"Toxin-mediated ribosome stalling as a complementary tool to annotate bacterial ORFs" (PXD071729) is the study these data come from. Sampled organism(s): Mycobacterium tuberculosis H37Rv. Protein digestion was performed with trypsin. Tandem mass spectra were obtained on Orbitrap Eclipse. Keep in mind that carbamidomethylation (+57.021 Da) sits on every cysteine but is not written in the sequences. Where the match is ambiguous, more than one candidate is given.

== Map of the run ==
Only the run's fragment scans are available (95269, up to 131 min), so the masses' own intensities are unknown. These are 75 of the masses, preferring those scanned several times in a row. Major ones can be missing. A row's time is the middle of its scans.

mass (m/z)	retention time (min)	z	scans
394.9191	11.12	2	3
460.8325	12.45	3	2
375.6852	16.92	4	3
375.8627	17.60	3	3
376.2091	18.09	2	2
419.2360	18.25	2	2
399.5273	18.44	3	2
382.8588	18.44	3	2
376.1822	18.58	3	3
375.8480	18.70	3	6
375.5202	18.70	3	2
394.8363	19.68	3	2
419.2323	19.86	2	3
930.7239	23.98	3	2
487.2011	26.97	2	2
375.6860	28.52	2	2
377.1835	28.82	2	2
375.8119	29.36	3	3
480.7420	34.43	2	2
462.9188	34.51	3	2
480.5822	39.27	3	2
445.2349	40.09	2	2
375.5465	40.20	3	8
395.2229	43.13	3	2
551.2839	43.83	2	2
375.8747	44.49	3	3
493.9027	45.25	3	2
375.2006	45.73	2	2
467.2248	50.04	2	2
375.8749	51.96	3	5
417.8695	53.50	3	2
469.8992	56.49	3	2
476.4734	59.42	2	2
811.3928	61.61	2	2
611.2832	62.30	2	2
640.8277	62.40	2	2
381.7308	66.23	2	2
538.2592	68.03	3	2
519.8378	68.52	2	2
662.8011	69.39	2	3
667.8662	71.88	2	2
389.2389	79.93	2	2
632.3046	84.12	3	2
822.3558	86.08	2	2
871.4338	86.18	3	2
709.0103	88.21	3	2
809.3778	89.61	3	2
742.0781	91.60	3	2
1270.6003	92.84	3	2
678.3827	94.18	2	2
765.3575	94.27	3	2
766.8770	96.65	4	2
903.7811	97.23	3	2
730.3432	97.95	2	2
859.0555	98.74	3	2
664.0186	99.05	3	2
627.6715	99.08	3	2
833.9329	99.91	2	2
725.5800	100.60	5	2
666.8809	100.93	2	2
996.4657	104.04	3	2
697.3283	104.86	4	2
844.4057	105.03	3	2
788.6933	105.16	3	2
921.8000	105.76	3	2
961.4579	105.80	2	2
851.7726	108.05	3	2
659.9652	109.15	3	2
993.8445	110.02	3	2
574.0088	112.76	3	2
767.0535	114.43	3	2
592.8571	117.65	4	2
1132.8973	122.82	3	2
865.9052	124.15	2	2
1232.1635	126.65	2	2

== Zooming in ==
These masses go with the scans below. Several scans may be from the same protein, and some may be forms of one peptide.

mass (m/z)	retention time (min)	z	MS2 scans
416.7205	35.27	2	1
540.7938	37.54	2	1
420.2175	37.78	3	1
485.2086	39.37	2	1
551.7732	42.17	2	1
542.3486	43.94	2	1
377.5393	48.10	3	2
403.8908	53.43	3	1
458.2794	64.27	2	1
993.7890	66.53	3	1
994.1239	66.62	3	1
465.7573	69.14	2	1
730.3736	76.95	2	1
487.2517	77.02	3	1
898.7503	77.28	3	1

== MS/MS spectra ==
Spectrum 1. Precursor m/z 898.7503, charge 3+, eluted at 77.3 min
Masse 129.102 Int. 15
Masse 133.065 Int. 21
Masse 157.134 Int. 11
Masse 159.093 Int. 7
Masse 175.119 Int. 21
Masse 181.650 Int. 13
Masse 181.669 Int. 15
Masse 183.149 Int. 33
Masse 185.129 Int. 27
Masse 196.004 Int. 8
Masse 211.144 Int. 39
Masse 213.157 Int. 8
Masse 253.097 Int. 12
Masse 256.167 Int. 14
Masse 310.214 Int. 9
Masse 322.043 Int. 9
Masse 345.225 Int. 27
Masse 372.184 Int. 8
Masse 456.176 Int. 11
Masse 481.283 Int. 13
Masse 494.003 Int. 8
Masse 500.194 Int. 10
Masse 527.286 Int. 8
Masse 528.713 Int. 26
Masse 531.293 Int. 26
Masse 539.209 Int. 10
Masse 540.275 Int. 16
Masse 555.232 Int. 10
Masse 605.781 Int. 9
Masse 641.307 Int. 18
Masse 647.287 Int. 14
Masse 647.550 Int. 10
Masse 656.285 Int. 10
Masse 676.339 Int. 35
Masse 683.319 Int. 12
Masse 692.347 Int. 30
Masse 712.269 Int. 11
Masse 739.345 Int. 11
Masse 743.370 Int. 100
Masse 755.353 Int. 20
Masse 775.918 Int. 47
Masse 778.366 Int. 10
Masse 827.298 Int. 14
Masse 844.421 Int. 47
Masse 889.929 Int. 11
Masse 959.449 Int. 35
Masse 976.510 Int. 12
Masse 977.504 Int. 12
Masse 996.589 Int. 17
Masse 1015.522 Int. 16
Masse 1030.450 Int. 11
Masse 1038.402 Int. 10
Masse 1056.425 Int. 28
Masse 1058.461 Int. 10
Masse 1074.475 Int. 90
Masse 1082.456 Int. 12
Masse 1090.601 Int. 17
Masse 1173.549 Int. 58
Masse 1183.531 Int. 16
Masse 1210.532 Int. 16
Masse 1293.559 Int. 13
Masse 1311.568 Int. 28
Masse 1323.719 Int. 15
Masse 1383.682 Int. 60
Possible sequences:
* LAAPGACNPDDQTPLVDDTPDADAVR	99%
From: Uncharacterized protein Rv1148c (Rv1148c, P9WM55)
Annotation:
- 157.134: a2
- 175.119: y1
- 183.149: internal-PL-CO
- 185.129: b2
- 211.144: internal-PL
- 256.167: b3
- 310.214: internal-PLV
- 345.225: y3
- 372.184: y7 2+
- 456.176: internal-PDDQ
- 481.283: b6
- 500.194: internal-PGACN
- 531.293: y5
- 641.307: b7
- 692.347: y13 2+
- 743.370: y7
- 755.353: b8
- 844.421: y8
- 959.449: y9
- 1074.475: y10
- 1082.456: b11
- 1173.549: y11
- 1210.532: b12
- 1293.559: b13-H2O
- 1311.568: b13
- 1383.682: y13

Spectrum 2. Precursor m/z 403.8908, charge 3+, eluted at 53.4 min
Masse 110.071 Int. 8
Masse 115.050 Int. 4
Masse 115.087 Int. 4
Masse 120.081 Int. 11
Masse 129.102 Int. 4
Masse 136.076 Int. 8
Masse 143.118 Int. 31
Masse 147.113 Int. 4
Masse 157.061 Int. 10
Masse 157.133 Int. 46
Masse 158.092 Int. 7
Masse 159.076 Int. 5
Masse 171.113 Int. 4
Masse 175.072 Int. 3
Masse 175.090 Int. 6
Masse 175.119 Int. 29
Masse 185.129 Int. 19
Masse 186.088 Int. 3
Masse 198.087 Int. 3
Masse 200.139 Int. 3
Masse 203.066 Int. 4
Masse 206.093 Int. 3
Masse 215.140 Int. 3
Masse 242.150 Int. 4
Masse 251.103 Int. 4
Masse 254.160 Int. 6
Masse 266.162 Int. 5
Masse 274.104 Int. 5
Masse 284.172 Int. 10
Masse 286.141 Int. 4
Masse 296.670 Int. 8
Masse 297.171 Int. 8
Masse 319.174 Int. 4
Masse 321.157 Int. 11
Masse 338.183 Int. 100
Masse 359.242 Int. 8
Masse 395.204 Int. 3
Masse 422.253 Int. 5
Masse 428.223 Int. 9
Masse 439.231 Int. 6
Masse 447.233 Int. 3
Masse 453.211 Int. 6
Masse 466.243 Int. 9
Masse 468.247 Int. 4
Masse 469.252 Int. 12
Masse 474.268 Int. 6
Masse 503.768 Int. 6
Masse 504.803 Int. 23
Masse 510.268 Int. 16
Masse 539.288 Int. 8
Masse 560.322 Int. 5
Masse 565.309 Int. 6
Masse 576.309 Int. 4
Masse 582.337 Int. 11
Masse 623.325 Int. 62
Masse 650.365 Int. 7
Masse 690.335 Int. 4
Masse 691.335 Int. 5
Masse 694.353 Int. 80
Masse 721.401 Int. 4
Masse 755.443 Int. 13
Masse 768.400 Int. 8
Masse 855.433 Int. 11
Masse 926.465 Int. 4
Possible sequences:
* GLLASGELGQHK	99%
From: Uncharacterized protein Rv1148c (Rv1148c, P9WM55) (or a close relative)
Annotation:
- 110.071: imm(H)
- 129.102: y1-H2O
- 143.118: a2
- 147.113: y1
- 171.113: b2
- 266.162: y2-H2O
- 274.104: internal-SGE
- 284.172: y2
- 395.204: y3-NH3
- 428.223: y8 2+
- 469.252: y4
- 565.309: y5-NH3
- 582.337: y5
- 694.353: y6-NH3
- 768.400: y7
- 855.433: y8
- 926.465: y9

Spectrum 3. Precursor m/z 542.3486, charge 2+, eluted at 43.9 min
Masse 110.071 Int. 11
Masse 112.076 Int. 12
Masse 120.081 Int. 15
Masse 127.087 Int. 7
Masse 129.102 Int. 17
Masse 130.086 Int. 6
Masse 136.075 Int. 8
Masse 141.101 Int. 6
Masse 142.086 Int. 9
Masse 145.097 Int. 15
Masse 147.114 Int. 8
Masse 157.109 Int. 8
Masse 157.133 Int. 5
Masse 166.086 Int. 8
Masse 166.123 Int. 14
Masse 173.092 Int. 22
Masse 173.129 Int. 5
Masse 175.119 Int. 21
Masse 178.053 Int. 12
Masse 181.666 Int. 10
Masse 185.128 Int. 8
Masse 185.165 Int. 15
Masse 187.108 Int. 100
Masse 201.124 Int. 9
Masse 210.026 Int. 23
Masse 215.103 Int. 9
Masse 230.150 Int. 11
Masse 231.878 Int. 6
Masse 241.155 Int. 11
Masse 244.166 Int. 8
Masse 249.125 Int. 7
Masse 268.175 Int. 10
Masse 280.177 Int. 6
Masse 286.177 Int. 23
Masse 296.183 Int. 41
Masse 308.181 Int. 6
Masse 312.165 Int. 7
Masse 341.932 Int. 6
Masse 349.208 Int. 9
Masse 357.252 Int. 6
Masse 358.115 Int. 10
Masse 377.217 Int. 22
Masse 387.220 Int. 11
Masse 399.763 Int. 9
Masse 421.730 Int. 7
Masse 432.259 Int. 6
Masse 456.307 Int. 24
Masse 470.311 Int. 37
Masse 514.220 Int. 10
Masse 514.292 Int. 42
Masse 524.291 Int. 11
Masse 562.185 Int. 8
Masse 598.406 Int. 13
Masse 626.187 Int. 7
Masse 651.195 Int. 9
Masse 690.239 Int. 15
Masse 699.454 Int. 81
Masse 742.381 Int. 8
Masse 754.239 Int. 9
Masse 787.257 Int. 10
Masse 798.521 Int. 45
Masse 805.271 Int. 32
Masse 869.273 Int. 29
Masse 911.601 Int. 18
Possible sequences:
* TALVTKPVVR	99%
From: Protein translocase subunit SecE (secE, P9WGN7)
Annotation:
- 145.097: a2
- 157.109: y1-H2O
- 173.092: b2
- 175.119: y1
- 286.177: b3
- 399.763: y7 2+
- 456.307: y8 2+
- 470.311: y4
- 598.406: y5
- 699.454: y6
- 798.521: y7
- 911.601: y8

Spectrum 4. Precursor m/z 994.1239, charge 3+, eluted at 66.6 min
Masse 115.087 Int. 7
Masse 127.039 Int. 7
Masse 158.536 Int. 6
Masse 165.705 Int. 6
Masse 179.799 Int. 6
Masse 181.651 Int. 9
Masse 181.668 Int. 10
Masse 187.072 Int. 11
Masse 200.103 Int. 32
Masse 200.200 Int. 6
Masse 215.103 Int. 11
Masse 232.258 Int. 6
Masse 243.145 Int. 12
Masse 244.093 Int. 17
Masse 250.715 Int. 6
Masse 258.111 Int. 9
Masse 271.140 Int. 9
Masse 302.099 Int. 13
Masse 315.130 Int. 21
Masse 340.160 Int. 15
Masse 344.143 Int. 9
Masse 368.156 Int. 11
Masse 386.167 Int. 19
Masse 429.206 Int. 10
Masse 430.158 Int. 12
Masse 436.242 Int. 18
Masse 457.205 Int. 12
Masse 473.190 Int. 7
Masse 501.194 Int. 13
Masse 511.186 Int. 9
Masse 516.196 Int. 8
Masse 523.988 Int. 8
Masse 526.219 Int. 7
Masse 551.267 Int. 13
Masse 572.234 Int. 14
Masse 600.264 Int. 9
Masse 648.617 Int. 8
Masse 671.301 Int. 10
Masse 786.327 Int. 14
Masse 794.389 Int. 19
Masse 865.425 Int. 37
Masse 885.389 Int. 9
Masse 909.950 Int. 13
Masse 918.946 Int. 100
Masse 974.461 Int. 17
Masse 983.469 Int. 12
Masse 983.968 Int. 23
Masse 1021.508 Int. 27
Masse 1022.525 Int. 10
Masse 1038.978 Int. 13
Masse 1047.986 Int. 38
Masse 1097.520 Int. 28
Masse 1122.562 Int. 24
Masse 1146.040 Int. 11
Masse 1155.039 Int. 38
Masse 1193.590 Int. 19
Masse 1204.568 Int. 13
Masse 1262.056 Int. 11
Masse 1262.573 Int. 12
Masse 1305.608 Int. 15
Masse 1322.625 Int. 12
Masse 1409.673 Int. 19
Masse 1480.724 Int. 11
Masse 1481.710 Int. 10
Possible sequences:
* AAGADADVDVEEPSTAASEATGVAKDDSTTK isolated at M+1	99%
From: Protein translocase subunit SecE (secE, P9WGN7)
Annotation:
- 115.087: a2
- 187.072: internal-AD
- 200.103: b3
- 215.103: internal-DV
- 243.145: a4
- 244.093: internal-GAD
- 258.111: internal-ADA
- 271.140: b4
- 302.099: internal-DAD
- 315.130: internal-AGAD
- 344.143: internal-DVE
- 368.156: b5-H2O
- 386.167: b5
- 436.242: y4
- 457.205: b6
- 473.190: internal-DVEE
- 551.267: y5
- 572.234: b7
- 671.301: b8
- 786.327: b9
- 794.389: y7
- 865.425: y8
- 885.389: b10
- 918.946: y19 2+
- 974.461: y20-H2O 2+
- 983.469: y20 2+
- 983.968: y20 2+ 13C
- 1021.508: y10
- 1038.978: y21-H2O 2+
- 1047.986: y21 2+
- 1097.520: y22 2+
- 1122.562: y11
- 1146.040: y23-H2O 2+
- 1155.039: y23 2+
- 1193.590: y12
- 1204.568: y24 2+
- 1305.608: y13-NH3
- 1409.673: y14
- 1480.724: y15

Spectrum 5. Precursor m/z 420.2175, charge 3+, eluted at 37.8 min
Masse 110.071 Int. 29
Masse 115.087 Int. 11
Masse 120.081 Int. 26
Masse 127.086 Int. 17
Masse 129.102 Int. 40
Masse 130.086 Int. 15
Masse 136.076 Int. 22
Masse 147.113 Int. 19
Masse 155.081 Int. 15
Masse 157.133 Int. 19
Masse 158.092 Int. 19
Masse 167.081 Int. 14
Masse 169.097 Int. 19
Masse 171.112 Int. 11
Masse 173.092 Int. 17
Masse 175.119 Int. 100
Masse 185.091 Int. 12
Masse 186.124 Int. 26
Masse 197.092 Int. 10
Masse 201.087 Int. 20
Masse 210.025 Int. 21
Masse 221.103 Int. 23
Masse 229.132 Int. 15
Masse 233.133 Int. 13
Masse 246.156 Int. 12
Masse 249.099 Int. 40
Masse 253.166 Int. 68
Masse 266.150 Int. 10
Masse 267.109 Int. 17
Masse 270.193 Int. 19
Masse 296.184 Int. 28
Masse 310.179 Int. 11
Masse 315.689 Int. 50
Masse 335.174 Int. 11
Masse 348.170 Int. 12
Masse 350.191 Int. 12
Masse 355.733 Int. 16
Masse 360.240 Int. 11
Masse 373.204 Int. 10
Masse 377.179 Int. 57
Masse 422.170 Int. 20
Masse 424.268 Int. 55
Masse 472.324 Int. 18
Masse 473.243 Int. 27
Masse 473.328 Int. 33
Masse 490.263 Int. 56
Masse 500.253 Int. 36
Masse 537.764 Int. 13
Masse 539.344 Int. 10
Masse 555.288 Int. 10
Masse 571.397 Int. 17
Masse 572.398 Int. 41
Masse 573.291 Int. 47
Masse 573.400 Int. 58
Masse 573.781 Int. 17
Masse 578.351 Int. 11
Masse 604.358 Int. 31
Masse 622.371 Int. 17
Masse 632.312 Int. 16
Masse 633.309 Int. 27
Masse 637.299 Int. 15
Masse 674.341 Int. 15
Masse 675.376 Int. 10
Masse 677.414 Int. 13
Possible sequences:
* IAEAEDLGERR	99%
From: Uncharacterized protein Rv1148c (Rv1148c, P9WM55) (or a close relative)
Annotation:
- 157.133: a2
- 158.092: y1-NH3
- 175.119: y1
- 315.689: y5 2+
- 373.204: y6 2+
- 473.243: y8 2+
- 500.253: y4-NH3
- 537.764: y9 2+
- 573.291: y10 2+

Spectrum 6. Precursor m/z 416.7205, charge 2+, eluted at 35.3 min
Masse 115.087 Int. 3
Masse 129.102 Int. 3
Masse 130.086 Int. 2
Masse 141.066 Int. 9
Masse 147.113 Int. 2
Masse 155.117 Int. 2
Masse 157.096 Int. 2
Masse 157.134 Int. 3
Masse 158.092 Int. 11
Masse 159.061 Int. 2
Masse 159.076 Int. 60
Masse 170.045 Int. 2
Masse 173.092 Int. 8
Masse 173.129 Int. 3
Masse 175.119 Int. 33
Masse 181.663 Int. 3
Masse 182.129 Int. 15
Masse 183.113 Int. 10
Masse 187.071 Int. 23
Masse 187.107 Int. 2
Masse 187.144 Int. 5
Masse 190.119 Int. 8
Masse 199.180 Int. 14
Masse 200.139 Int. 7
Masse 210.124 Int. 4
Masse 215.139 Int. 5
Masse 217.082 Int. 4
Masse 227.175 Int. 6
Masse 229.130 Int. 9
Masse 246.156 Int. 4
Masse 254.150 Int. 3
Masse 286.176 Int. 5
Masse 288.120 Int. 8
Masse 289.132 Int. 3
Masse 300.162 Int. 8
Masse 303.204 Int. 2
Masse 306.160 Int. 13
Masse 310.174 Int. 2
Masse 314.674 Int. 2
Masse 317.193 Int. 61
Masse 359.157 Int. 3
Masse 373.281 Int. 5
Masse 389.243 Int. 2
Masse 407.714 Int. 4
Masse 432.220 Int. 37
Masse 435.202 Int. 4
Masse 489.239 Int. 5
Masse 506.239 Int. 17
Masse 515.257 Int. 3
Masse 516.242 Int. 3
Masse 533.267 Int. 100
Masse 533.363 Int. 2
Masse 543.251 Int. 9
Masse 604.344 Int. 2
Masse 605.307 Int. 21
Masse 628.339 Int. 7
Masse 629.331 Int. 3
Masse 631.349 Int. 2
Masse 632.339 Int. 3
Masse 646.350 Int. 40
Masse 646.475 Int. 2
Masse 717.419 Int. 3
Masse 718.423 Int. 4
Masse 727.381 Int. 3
Possible sequences:
* QVVAEMR	99%
From: Protein translocase subunit SecE (secE, P9WGN7)
Annotation:
- 158.092: y1-NH3
- 175.119: y1
- 200.139: a2
- 210.124: b2-H2O
- 289.132: y2-NH3
- 306.160: y2
- 310.174: b3-NH3
- 407.714: prec-H2O 2+
- 435.202: y3
- 506.239: y4
- 605.307: y5
Looks chimeric with: DALTDAAR [z=2] - b2 187.071, y2 246.156, y3 317.193, y4 432.220, y5 533.267, y6 646.350

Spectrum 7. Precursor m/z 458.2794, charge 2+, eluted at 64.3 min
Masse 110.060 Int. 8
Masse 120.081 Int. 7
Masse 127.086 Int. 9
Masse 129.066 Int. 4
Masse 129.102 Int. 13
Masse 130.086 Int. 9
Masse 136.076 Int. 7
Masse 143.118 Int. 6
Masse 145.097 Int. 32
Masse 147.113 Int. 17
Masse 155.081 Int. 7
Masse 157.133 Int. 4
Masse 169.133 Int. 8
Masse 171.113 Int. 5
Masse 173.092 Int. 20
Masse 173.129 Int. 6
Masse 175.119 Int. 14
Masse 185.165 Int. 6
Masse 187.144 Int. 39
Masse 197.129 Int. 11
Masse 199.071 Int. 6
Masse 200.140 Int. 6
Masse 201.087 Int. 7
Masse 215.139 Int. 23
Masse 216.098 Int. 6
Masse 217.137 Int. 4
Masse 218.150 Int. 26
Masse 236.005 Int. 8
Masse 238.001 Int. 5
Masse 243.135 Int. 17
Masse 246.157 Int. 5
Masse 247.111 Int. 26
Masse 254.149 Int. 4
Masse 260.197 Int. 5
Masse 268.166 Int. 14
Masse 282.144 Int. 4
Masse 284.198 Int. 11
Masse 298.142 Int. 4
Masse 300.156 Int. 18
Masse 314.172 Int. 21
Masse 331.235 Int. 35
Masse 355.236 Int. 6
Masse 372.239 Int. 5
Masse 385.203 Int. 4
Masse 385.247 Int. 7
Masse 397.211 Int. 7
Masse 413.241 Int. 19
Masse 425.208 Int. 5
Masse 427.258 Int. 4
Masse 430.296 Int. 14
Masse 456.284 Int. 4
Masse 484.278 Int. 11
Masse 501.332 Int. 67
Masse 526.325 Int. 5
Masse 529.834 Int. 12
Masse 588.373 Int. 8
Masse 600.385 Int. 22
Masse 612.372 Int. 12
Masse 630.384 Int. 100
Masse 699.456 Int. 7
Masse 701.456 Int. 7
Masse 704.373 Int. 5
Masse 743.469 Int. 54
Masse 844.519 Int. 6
Possible sequences:
* ATIEAVLAK	99%
From: Uncharacterized protein Rv1148c (Rv1148c, P9WM55) (or a close relative)
Annotation:
- 129.102: y1-H2O
- 130.086: y1-NH3
- 143.118: internal-AV-CO
- 145.097: a2
- 147.113: y1
- 155.081: b2-H2O
- 171.113: internal-AV
- 173.092: b2
- 187.144: internal-TI-CO
- 197.129: internal-TI-H2O
- 200.140: y2-H2O
- 201.087: internal-EA
- 215.139: internal-TI
- 218.150: y2
- 243.135: internal-IE
- 268.166: b3-H2O
- 282.144: internal-EAV-H2O
- 284.198: internal-AVL
- 300.156: internal-EAV
- 314.172: internal-IEA
- 331.235: y3
- 355.236: internal-AVLA
- 372.239: y7 2+
- 397.211: b4-H2O
- 413.241: internal-IEAV
- 612.372: y6-H2O
- 630.384: y6
- 743.469: y7
- 844.519: y8

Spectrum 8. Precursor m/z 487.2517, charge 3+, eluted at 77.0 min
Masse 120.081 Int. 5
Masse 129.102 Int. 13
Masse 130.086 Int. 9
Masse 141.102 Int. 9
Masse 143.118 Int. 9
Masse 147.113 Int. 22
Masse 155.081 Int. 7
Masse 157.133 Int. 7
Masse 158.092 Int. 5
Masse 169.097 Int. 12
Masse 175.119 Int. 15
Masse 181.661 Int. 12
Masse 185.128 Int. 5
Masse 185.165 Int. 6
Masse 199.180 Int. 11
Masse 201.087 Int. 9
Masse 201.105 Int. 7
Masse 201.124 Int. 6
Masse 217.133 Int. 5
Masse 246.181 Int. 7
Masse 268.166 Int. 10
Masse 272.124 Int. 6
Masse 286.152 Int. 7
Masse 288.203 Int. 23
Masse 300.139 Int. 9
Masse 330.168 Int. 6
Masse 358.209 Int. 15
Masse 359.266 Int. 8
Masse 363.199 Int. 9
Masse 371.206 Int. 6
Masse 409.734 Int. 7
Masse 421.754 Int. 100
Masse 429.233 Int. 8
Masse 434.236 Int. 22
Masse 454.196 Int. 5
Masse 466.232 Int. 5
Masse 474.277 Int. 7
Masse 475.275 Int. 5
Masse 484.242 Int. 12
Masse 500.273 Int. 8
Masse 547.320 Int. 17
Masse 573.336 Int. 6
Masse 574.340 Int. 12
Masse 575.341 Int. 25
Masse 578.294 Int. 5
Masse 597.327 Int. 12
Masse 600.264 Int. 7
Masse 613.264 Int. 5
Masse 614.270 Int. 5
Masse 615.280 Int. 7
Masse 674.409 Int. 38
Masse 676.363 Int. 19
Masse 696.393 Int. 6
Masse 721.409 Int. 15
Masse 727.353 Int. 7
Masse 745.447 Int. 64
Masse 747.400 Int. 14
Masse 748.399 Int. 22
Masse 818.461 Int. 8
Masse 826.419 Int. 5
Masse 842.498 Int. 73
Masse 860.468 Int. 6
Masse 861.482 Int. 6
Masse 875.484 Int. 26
Possible sequences:
* EAAEAQLAELATSR	99%
From: Uncharacterized protein Rv1148c (Rv1148c, P9WM55) (or a close relative)
Annotation:
- 158.092: y1-NH3
- 175.119: y1
- 201.087: b2
- 272.124: b3
- 330.168: y6-NH3 2+
- 363.199: y3
- 434.236: y4
- 454.196: b5-H2O
- 547.320: y5
- 600.264: b6
- 676.363: y6
- 747.400: y7
Looks chimeric with: MPAVTDLVK [z=2] - y1 147.113, y2 246.181, b3 300.139, y3 359.266, y5 575.341, b6 615.280, y6 674.409, y7 745.447, y8 842.498

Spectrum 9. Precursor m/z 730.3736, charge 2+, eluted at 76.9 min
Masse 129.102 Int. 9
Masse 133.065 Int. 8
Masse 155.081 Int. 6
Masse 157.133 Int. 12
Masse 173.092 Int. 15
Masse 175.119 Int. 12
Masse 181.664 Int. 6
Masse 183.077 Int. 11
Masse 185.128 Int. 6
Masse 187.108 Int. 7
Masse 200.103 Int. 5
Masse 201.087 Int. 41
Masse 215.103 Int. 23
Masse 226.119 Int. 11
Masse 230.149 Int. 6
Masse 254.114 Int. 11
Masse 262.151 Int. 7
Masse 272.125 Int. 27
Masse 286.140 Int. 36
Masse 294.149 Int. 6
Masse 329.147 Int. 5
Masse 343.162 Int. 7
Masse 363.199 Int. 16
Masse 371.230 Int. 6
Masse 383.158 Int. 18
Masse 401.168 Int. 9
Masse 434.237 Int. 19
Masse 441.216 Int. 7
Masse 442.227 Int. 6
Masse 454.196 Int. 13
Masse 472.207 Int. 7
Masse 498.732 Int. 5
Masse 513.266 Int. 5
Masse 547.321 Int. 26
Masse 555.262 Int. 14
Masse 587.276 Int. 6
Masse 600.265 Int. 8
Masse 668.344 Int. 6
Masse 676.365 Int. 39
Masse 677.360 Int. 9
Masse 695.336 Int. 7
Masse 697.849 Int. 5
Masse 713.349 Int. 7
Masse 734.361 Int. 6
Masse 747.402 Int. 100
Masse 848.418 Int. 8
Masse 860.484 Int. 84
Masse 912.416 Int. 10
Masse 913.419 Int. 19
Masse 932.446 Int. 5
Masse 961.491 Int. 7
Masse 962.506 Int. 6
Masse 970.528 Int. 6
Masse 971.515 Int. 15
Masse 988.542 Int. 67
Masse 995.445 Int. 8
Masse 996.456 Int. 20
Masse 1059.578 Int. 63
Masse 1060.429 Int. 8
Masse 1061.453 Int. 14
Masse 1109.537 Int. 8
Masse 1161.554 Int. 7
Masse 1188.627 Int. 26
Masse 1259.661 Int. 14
Same neutral mass as scan 8, at another charge and at about the same time. Recurring here: scan 8's b3, b6, y1, y3, y4, y5, y6 and y7.
Possible sequences:
* EAAEAQLAELATSR	99%
From: Uncharacterized protein Rv1148c (Rv1148c, P9WM55) (or a close relative)
Annotation:
- 157.133: internal-LA-CO
- 173.092: a2
- 175.119: y1
- 183.077: b2-H2O
- 185.128: internal-LA
- 200.103: internal-AQ
- 201.087: b2
- 254.114: b3-H2O
- 262.151: y2
- 272.125: b3
- 329.147: internal-EAQ
- 343.162: internal-AAEA
- 363.199: y3
- 383.158: b4-H2O
- 401.168: b4
- 434.237: y4
- 442.227: internal-EAQL
- 454.196: b5-H2O
- 472.207: b5
- 547.321: y5
- 600.265: b6
- 676.365: y6
- 695.336: b7-H2O
- 713.349: b7
- 747.402: y7
- 860.484: y8
- 913.419: b9
- 970.528: y9-H2O
- 971.515: y9-NH3
- 988.542: y9
- 1059.578: y10
- 1188.627: y11
- 1259.661: y12
Looks chimeric with: VDALM(+15.99)DEINFM(+15.99)K [z=2] - b2 215.103, b3 286.140, y2 294.149, y3 441.216, y4 555.262, y5 668.344, y7 912.416

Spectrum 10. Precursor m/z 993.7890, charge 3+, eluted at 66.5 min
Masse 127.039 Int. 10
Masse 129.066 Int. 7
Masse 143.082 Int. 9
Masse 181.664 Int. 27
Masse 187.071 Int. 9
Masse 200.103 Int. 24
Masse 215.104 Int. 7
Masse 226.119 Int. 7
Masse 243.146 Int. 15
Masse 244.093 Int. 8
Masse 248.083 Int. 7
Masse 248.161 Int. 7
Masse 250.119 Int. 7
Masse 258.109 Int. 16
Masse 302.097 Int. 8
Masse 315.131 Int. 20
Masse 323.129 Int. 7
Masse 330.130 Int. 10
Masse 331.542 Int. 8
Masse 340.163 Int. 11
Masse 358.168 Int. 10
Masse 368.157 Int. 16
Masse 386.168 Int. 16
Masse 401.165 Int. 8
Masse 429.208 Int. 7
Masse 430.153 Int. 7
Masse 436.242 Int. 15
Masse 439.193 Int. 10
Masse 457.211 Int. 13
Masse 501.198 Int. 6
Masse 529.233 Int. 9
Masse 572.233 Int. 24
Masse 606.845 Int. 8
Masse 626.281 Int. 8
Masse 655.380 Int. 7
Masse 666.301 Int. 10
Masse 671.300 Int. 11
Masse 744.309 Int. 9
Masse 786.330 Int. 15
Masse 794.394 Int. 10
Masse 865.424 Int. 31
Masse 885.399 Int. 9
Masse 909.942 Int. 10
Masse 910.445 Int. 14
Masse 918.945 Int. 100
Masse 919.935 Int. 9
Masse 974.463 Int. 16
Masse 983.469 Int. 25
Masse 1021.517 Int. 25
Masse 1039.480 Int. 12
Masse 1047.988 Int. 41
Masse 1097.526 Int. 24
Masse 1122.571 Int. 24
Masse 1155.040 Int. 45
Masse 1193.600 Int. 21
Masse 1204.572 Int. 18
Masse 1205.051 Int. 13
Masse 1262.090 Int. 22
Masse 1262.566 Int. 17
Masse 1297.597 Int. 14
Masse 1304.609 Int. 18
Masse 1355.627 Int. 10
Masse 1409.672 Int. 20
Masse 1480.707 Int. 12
Possible sequences:
* AAGADADVDVEEPSTAASEATGVAKDDSTTK	98%
From: Protein translocase subunit SecE (secE, P9WGN7)
Annotation:
- 129.066: internal-AG
- 143.082: b2
- 187.071: internal-AD
- 200.103: b3
- 215.104: internal-DV
- 244.093: internal-GAD
- 248.161: y2
- 258.109: internal-ADA
- 302.097: internal-DAD
- 315.131: internal-AGAD
- 330.130: internal-DVD
- 368.157: b5-H2O
- 386.168: b5
- 401.165: internal-DADV
- 429.208: a6
- 436.242: y4
- 439.193: b6-H2O
- 457.211: b6
- 572.233: b7
- 666.301: y6
- 671.300: b8
- 786.330: b9
- 794.394: y7
- 865.424: y8
- 885.399: b10
- 909.942: y19-H2O 2+
- 910.445: y19-NH3 2+
- 918.945: y19 2+
- 974.463: y20-H2O 2+
- 983.469: y20 2+
- 1021.517: y10
- 1039.480: y21-NH3 2+
- 1047.988: y21 2+
- 1097.526: y22 2+
- 1122.571: y11
- 1155.040: y23 2+
- 1193.600: y12
- 1204.572: y24 2+
- 1262.090: y25 2+
- 1297.597: y26 2+
- 1409.672: y14
- 1480.707: y15

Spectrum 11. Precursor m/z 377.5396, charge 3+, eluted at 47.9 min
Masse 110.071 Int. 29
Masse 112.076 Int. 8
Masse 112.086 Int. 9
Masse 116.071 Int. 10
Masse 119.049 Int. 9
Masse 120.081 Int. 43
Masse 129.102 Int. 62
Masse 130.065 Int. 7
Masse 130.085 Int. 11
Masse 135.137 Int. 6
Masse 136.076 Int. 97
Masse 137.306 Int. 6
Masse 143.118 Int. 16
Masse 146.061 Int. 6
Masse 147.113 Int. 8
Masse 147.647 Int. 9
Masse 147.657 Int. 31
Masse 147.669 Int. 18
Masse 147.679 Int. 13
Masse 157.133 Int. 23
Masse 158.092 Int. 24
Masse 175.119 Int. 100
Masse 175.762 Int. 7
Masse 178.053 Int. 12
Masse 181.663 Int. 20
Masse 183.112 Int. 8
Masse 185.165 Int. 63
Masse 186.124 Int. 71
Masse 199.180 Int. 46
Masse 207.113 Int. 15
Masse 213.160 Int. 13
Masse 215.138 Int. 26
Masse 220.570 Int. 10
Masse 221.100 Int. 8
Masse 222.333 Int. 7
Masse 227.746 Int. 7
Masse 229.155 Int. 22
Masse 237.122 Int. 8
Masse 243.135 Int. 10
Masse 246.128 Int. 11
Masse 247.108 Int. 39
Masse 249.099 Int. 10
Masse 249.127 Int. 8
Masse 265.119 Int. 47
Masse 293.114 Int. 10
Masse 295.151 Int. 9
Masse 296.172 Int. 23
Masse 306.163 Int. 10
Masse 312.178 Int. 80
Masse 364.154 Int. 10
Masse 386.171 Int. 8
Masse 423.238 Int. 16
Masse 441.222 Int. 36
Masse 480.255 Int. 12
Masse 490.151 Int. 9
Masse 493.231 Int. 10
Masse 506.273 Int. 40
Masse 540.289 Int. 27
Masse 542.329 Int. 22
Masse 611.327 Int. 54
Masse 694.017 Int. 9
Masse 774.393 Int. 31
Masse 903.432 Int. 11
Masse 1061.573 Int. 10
Possible sequences: no reliable match

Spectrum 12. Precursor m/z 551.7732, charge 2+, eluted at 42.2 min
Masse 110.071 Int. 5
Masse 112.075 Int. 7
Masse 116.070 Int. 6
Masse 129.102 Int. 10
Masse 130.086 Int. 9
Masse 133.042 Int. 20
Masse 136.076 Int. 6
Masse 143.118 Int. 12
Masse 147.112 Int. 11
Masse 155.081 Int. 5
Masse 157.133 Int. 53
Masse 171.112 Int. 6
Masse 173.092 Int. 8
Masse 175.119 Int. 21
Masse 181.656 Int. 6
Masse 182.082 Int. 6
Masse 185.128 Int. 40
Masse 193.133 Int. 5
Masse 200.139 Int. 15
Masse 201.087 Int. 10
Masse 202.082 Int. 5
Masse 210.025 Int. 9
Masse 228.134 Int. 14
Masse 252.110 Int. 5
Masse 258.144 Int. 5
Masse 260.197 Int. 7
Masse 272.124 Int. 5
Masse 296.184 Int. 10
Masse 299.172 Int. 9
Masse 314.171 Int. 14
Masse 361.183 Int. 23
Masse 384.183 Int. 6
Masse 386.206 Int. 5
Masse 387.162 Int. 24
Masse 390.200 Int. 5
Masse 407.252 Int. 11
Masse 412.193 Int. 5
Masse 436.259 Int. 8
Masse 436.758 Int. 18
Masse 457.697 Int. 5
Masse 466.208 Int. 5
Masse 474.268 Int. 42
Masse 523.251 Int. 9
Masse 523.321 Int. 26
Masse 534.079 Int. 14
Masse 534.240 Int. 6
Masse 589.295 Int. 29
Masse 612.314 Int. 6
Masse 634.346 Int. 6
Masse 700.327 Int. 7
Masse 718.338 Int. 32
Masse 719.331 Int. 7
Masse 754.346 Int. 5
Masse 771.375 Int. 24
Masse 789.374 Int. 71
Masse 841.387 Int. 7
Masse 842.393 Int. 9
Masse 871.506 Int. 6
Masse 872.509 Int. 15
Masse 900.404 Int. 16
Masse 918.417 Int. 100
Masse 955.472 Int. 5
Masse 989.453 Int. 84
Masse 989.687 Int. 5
Possible sequences:
* IAEAEDLGER	99%
From: Uncharacterized protein Rv1148c (Rv1148c, P9WM55) (or a close relative)
Annotation:
- 143.118: internal-LG-CO
- 157.133: a2
- 171.112: internal-LG
- 173.092: internal-AE-CO
- 175.119: y1
- 185.128: b2
- 201.087: internal-AE
- 272.124: internal-AEA
- 314.171: b3
- 361.183: y3
- 474.268: y4
- 589.295: y5
- 700.327: y6-H2O
- 718.338: y6
- 789.374: y7
- 900.404: y8-H2O
- 918.417: y8
- 989.453: y9

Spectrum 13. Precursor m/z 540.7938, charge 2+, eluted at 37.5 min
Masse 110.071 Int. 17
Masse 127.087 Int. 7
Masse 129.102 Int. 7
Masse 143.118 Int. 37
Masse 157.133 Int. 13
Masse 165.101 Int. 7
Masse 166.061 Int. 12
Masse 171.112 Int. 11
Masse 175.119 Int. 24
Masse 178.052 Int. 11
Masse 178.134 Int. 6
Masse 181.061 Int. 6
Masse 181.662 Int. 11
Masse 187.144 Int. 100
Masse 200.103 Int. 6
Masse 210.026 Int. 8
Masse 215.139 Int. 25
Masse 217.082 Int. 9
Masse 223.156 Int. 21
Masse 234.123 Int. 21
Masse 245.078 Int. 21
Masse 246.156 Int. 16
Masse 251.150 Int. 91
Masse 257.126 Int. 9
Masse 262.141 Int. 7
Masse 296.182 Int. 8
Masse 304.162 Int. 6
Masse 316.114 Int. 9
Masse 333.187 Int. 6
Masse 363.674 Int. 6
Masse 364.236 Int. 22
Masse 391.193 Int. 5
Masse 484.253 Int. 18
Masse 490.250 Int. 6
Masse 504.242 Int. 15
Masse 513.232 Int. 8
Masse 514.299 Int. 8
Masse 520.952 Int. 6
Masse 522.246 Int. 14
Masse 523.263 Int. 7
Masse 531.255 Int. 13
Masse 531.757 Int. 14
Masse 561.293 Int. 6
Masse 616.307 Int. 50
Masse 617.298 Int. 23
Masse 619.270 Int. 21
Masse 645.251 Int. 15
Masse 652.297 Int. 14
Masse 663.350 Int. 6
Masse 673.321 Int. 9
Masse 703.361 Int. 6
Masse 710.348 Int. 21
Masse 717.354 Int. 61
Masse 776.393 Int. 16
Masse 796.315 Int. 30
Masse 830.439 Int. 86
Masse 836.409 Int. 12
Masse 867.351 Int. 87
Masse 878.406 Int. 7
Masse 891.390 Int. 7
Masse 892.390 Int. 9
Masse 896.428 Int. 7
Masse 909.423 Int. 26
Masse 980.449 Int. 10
Possible sequences:
* LHITPGEASR	99%
From: Uncharacterized protein Rv1148c (Rv1148c, P9WM55) (or a close relative)
Annotation:
- 110.071: imm(H)
- 175.119: y1
- 223.156: a2
- 251.150: b2
- 333.187: y3
- 364.236: b3
- 484.253: y9 2+
- 616.307: y6
- 717.354: y7
- 830.439: y8

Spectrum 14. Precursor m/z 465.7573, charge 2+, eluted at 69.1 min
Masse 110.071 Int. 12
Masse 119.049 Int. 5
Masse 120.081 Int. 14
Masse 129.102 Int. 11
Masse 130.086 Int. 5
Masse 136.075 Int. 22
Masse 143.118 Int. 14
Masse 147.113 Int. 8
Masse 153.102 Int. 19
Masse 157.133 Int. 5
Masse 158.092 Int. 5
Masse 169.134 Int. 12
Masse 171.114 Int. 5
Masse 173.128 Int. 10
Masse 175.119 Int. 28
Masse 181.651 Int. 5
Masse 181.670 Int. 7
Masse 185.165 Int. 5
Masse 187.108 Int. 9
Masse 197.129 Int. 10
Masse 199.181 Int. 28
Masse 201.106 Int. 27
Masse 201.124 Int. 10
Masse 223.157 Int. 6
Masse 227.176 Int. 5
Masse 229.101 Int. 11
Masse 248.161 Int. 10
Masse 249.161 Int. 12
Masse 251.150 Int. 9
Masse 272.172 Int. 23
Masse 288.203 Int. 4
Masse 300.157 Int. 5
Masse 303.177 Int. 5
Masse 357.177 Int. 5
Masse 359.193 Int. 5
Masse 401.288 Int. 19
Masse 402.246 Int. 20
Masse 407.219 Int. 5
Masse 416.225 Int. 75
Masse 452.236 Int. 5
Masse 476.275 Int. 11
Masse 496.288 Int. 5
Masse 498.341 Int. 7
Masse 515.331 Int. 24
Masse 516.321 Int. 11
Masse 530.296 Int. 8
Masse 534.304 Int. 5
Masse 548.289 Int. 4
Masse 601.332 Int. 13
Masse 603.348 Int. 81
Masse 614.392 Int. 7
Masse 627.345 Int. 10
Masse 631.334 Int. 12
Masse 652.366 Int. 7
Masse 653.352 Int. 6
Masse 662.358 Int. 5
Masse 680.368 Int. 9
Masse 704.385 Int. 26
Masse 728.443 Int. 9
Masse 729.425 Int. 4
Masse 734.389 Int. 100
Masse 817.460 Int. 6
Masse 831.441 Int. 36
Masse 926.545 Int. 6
Possible sequences:
* VPMSDLIR	99%
From: Uncharacterized protein Rv1148c (Rv1148c, P9WM55) (or a close relative)
Annotation:
- 158.092: y1-NH3
- 169.134: a2
- 175.119: y1
- 197.129: b2
- 199.181: internal-LI-CO
- 201.106: internal-PM-CO
- 227.176: internal-LI
- 229.101: internal-PM
- 288.203: y2
- 401.288: y3
- 407.219: y7-H2O 2+
- 416.225: y7 2+
- 603.348: y5
- 734.389: y6
- 831.441: y7
Looks chimeric with: IADVAPTNVIVQR [z=3] - b3 300.157, y2 303.177, y3 402.246, y4 515.331, y6 728.443, y8 926.545

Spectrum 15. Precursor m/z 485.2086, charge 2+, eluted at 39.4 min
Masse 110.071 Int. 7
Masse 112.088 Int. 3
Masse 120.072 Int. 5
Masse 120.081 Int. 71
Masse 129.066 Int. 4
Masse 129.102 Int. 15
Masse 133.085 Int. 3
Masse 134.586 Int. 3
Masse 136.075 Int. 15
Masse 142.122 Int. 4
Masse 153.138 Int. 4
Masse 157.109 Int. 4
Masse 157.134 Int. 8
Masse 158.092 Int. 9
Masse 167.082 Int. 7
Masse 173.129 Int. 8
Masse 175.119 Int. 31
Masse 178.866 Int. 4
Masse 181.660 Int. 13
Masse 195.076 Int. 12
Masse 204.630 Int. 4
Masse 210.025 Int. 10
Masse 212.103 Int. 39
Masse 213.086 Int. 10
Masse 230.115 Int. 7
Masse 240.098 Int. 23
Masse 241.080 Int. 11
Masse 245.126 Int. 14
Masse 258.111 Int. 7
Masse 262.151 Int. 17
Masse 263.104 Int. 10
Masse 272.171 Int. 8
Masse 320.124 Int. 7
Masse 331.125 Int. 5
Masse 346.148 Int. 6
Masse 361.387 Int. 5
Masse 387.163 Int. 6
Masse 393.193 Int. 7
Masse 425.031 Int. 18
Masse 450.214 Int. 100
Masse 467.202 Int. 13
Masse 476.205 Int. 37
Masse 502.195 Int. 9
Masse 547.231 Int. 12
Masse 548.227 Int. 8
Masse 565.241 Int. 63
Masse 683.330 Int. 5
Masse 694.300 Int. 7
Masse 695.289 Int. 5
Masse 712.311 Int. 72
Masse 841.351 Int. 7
Possible sequences:
* QEFDGMSR	99%
From: Uncharacterized protein Rv1148c (Rv1148c, P9WM55) (or a close relative)
Annotation:
- 112.088: imm(R-NH3)
- 120.081: imm(F)
- 157.109: y1-H2O
- 158.092: y1-NH3
- 175.119: y1
- 230.115: a2
- 240.098: b2-H2O
- 241.080: b2-NH3
- 245.126: y2-NH3
- 258.111: b2
- 262.151: y2
- 263.104: internal-FD
- 320.124: internal-FDG
- 387.163: b3-H2O
- 393.193: y3
- 450.214: y4
- 476.205: prec-H2O 2+
- 502.195: b4-H2O
- 547.231: y5-H2O
- 565.241: y5
- 694.300: y6-H2O
- 695.289: y6-NH3
- 712.311: y6
- 841.351: y7

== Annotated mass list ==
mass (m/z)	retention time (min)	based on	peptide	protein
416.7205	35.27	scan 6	QVVAEMR	secE
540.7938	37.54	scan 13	LHITPGEASR	Rv1148c (or a close relative)
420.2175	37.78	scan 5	IAEAEDLGERR	Rv1148c (or a close relative)
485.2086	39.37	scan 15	QEFDGMSR	Rv1148c (or a close relative)
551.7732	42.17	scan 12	IAEAEDLGER	Rv1148c (or a close relative)
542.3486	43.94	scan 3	TALVTKPVVR	secE
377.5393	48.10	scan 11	not assigned	-
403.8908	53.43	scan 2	GLLASGELGQHK	Rv1148c (or a close relative)
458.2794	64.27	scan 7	ATIEAVLAK	Rv1148c (or a close relative)
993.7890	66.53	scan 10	AAGADADVDVEEPSTAASEATGVAKDDSTTK	secE
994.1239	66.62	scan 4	AAGADADVDVEEPSTAASEATGVAKDDSTTK isolated at M+1	secE
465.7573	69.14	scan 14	VPMSDLIR	Rv1148c (or a close relative)
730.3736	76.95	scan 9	EAAEAQLAELATSR	Rv1148c (or a close relative)
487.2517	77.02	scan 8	EAAEAQLAELATSR	Rv1148c (or a close relative)
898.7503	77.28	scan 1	LAAPGACNPDDQTPLVDDTPDADAVR	Rv1148c

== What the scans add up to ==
- Scans 1, 2, 5, 7, 8, 9, 12, 13, 14 and 15: 9 peptides of Uncharacterized protein Rv1148c (Rv1148c, P9WM55). These scans cover residues 82-91, 93-103, 151-164, 202-209, 220-254, 274-285 and 315-322 of its 454 residues. 8 of the peptides could also come from a close relative.
- Scans 3, 4, 6 and 10: 3 peptides of Protein translocase subunit SecE (secE, P9WGN7). These scans cover residues 28-37, 50-80 and 111-117 of its 161 residues.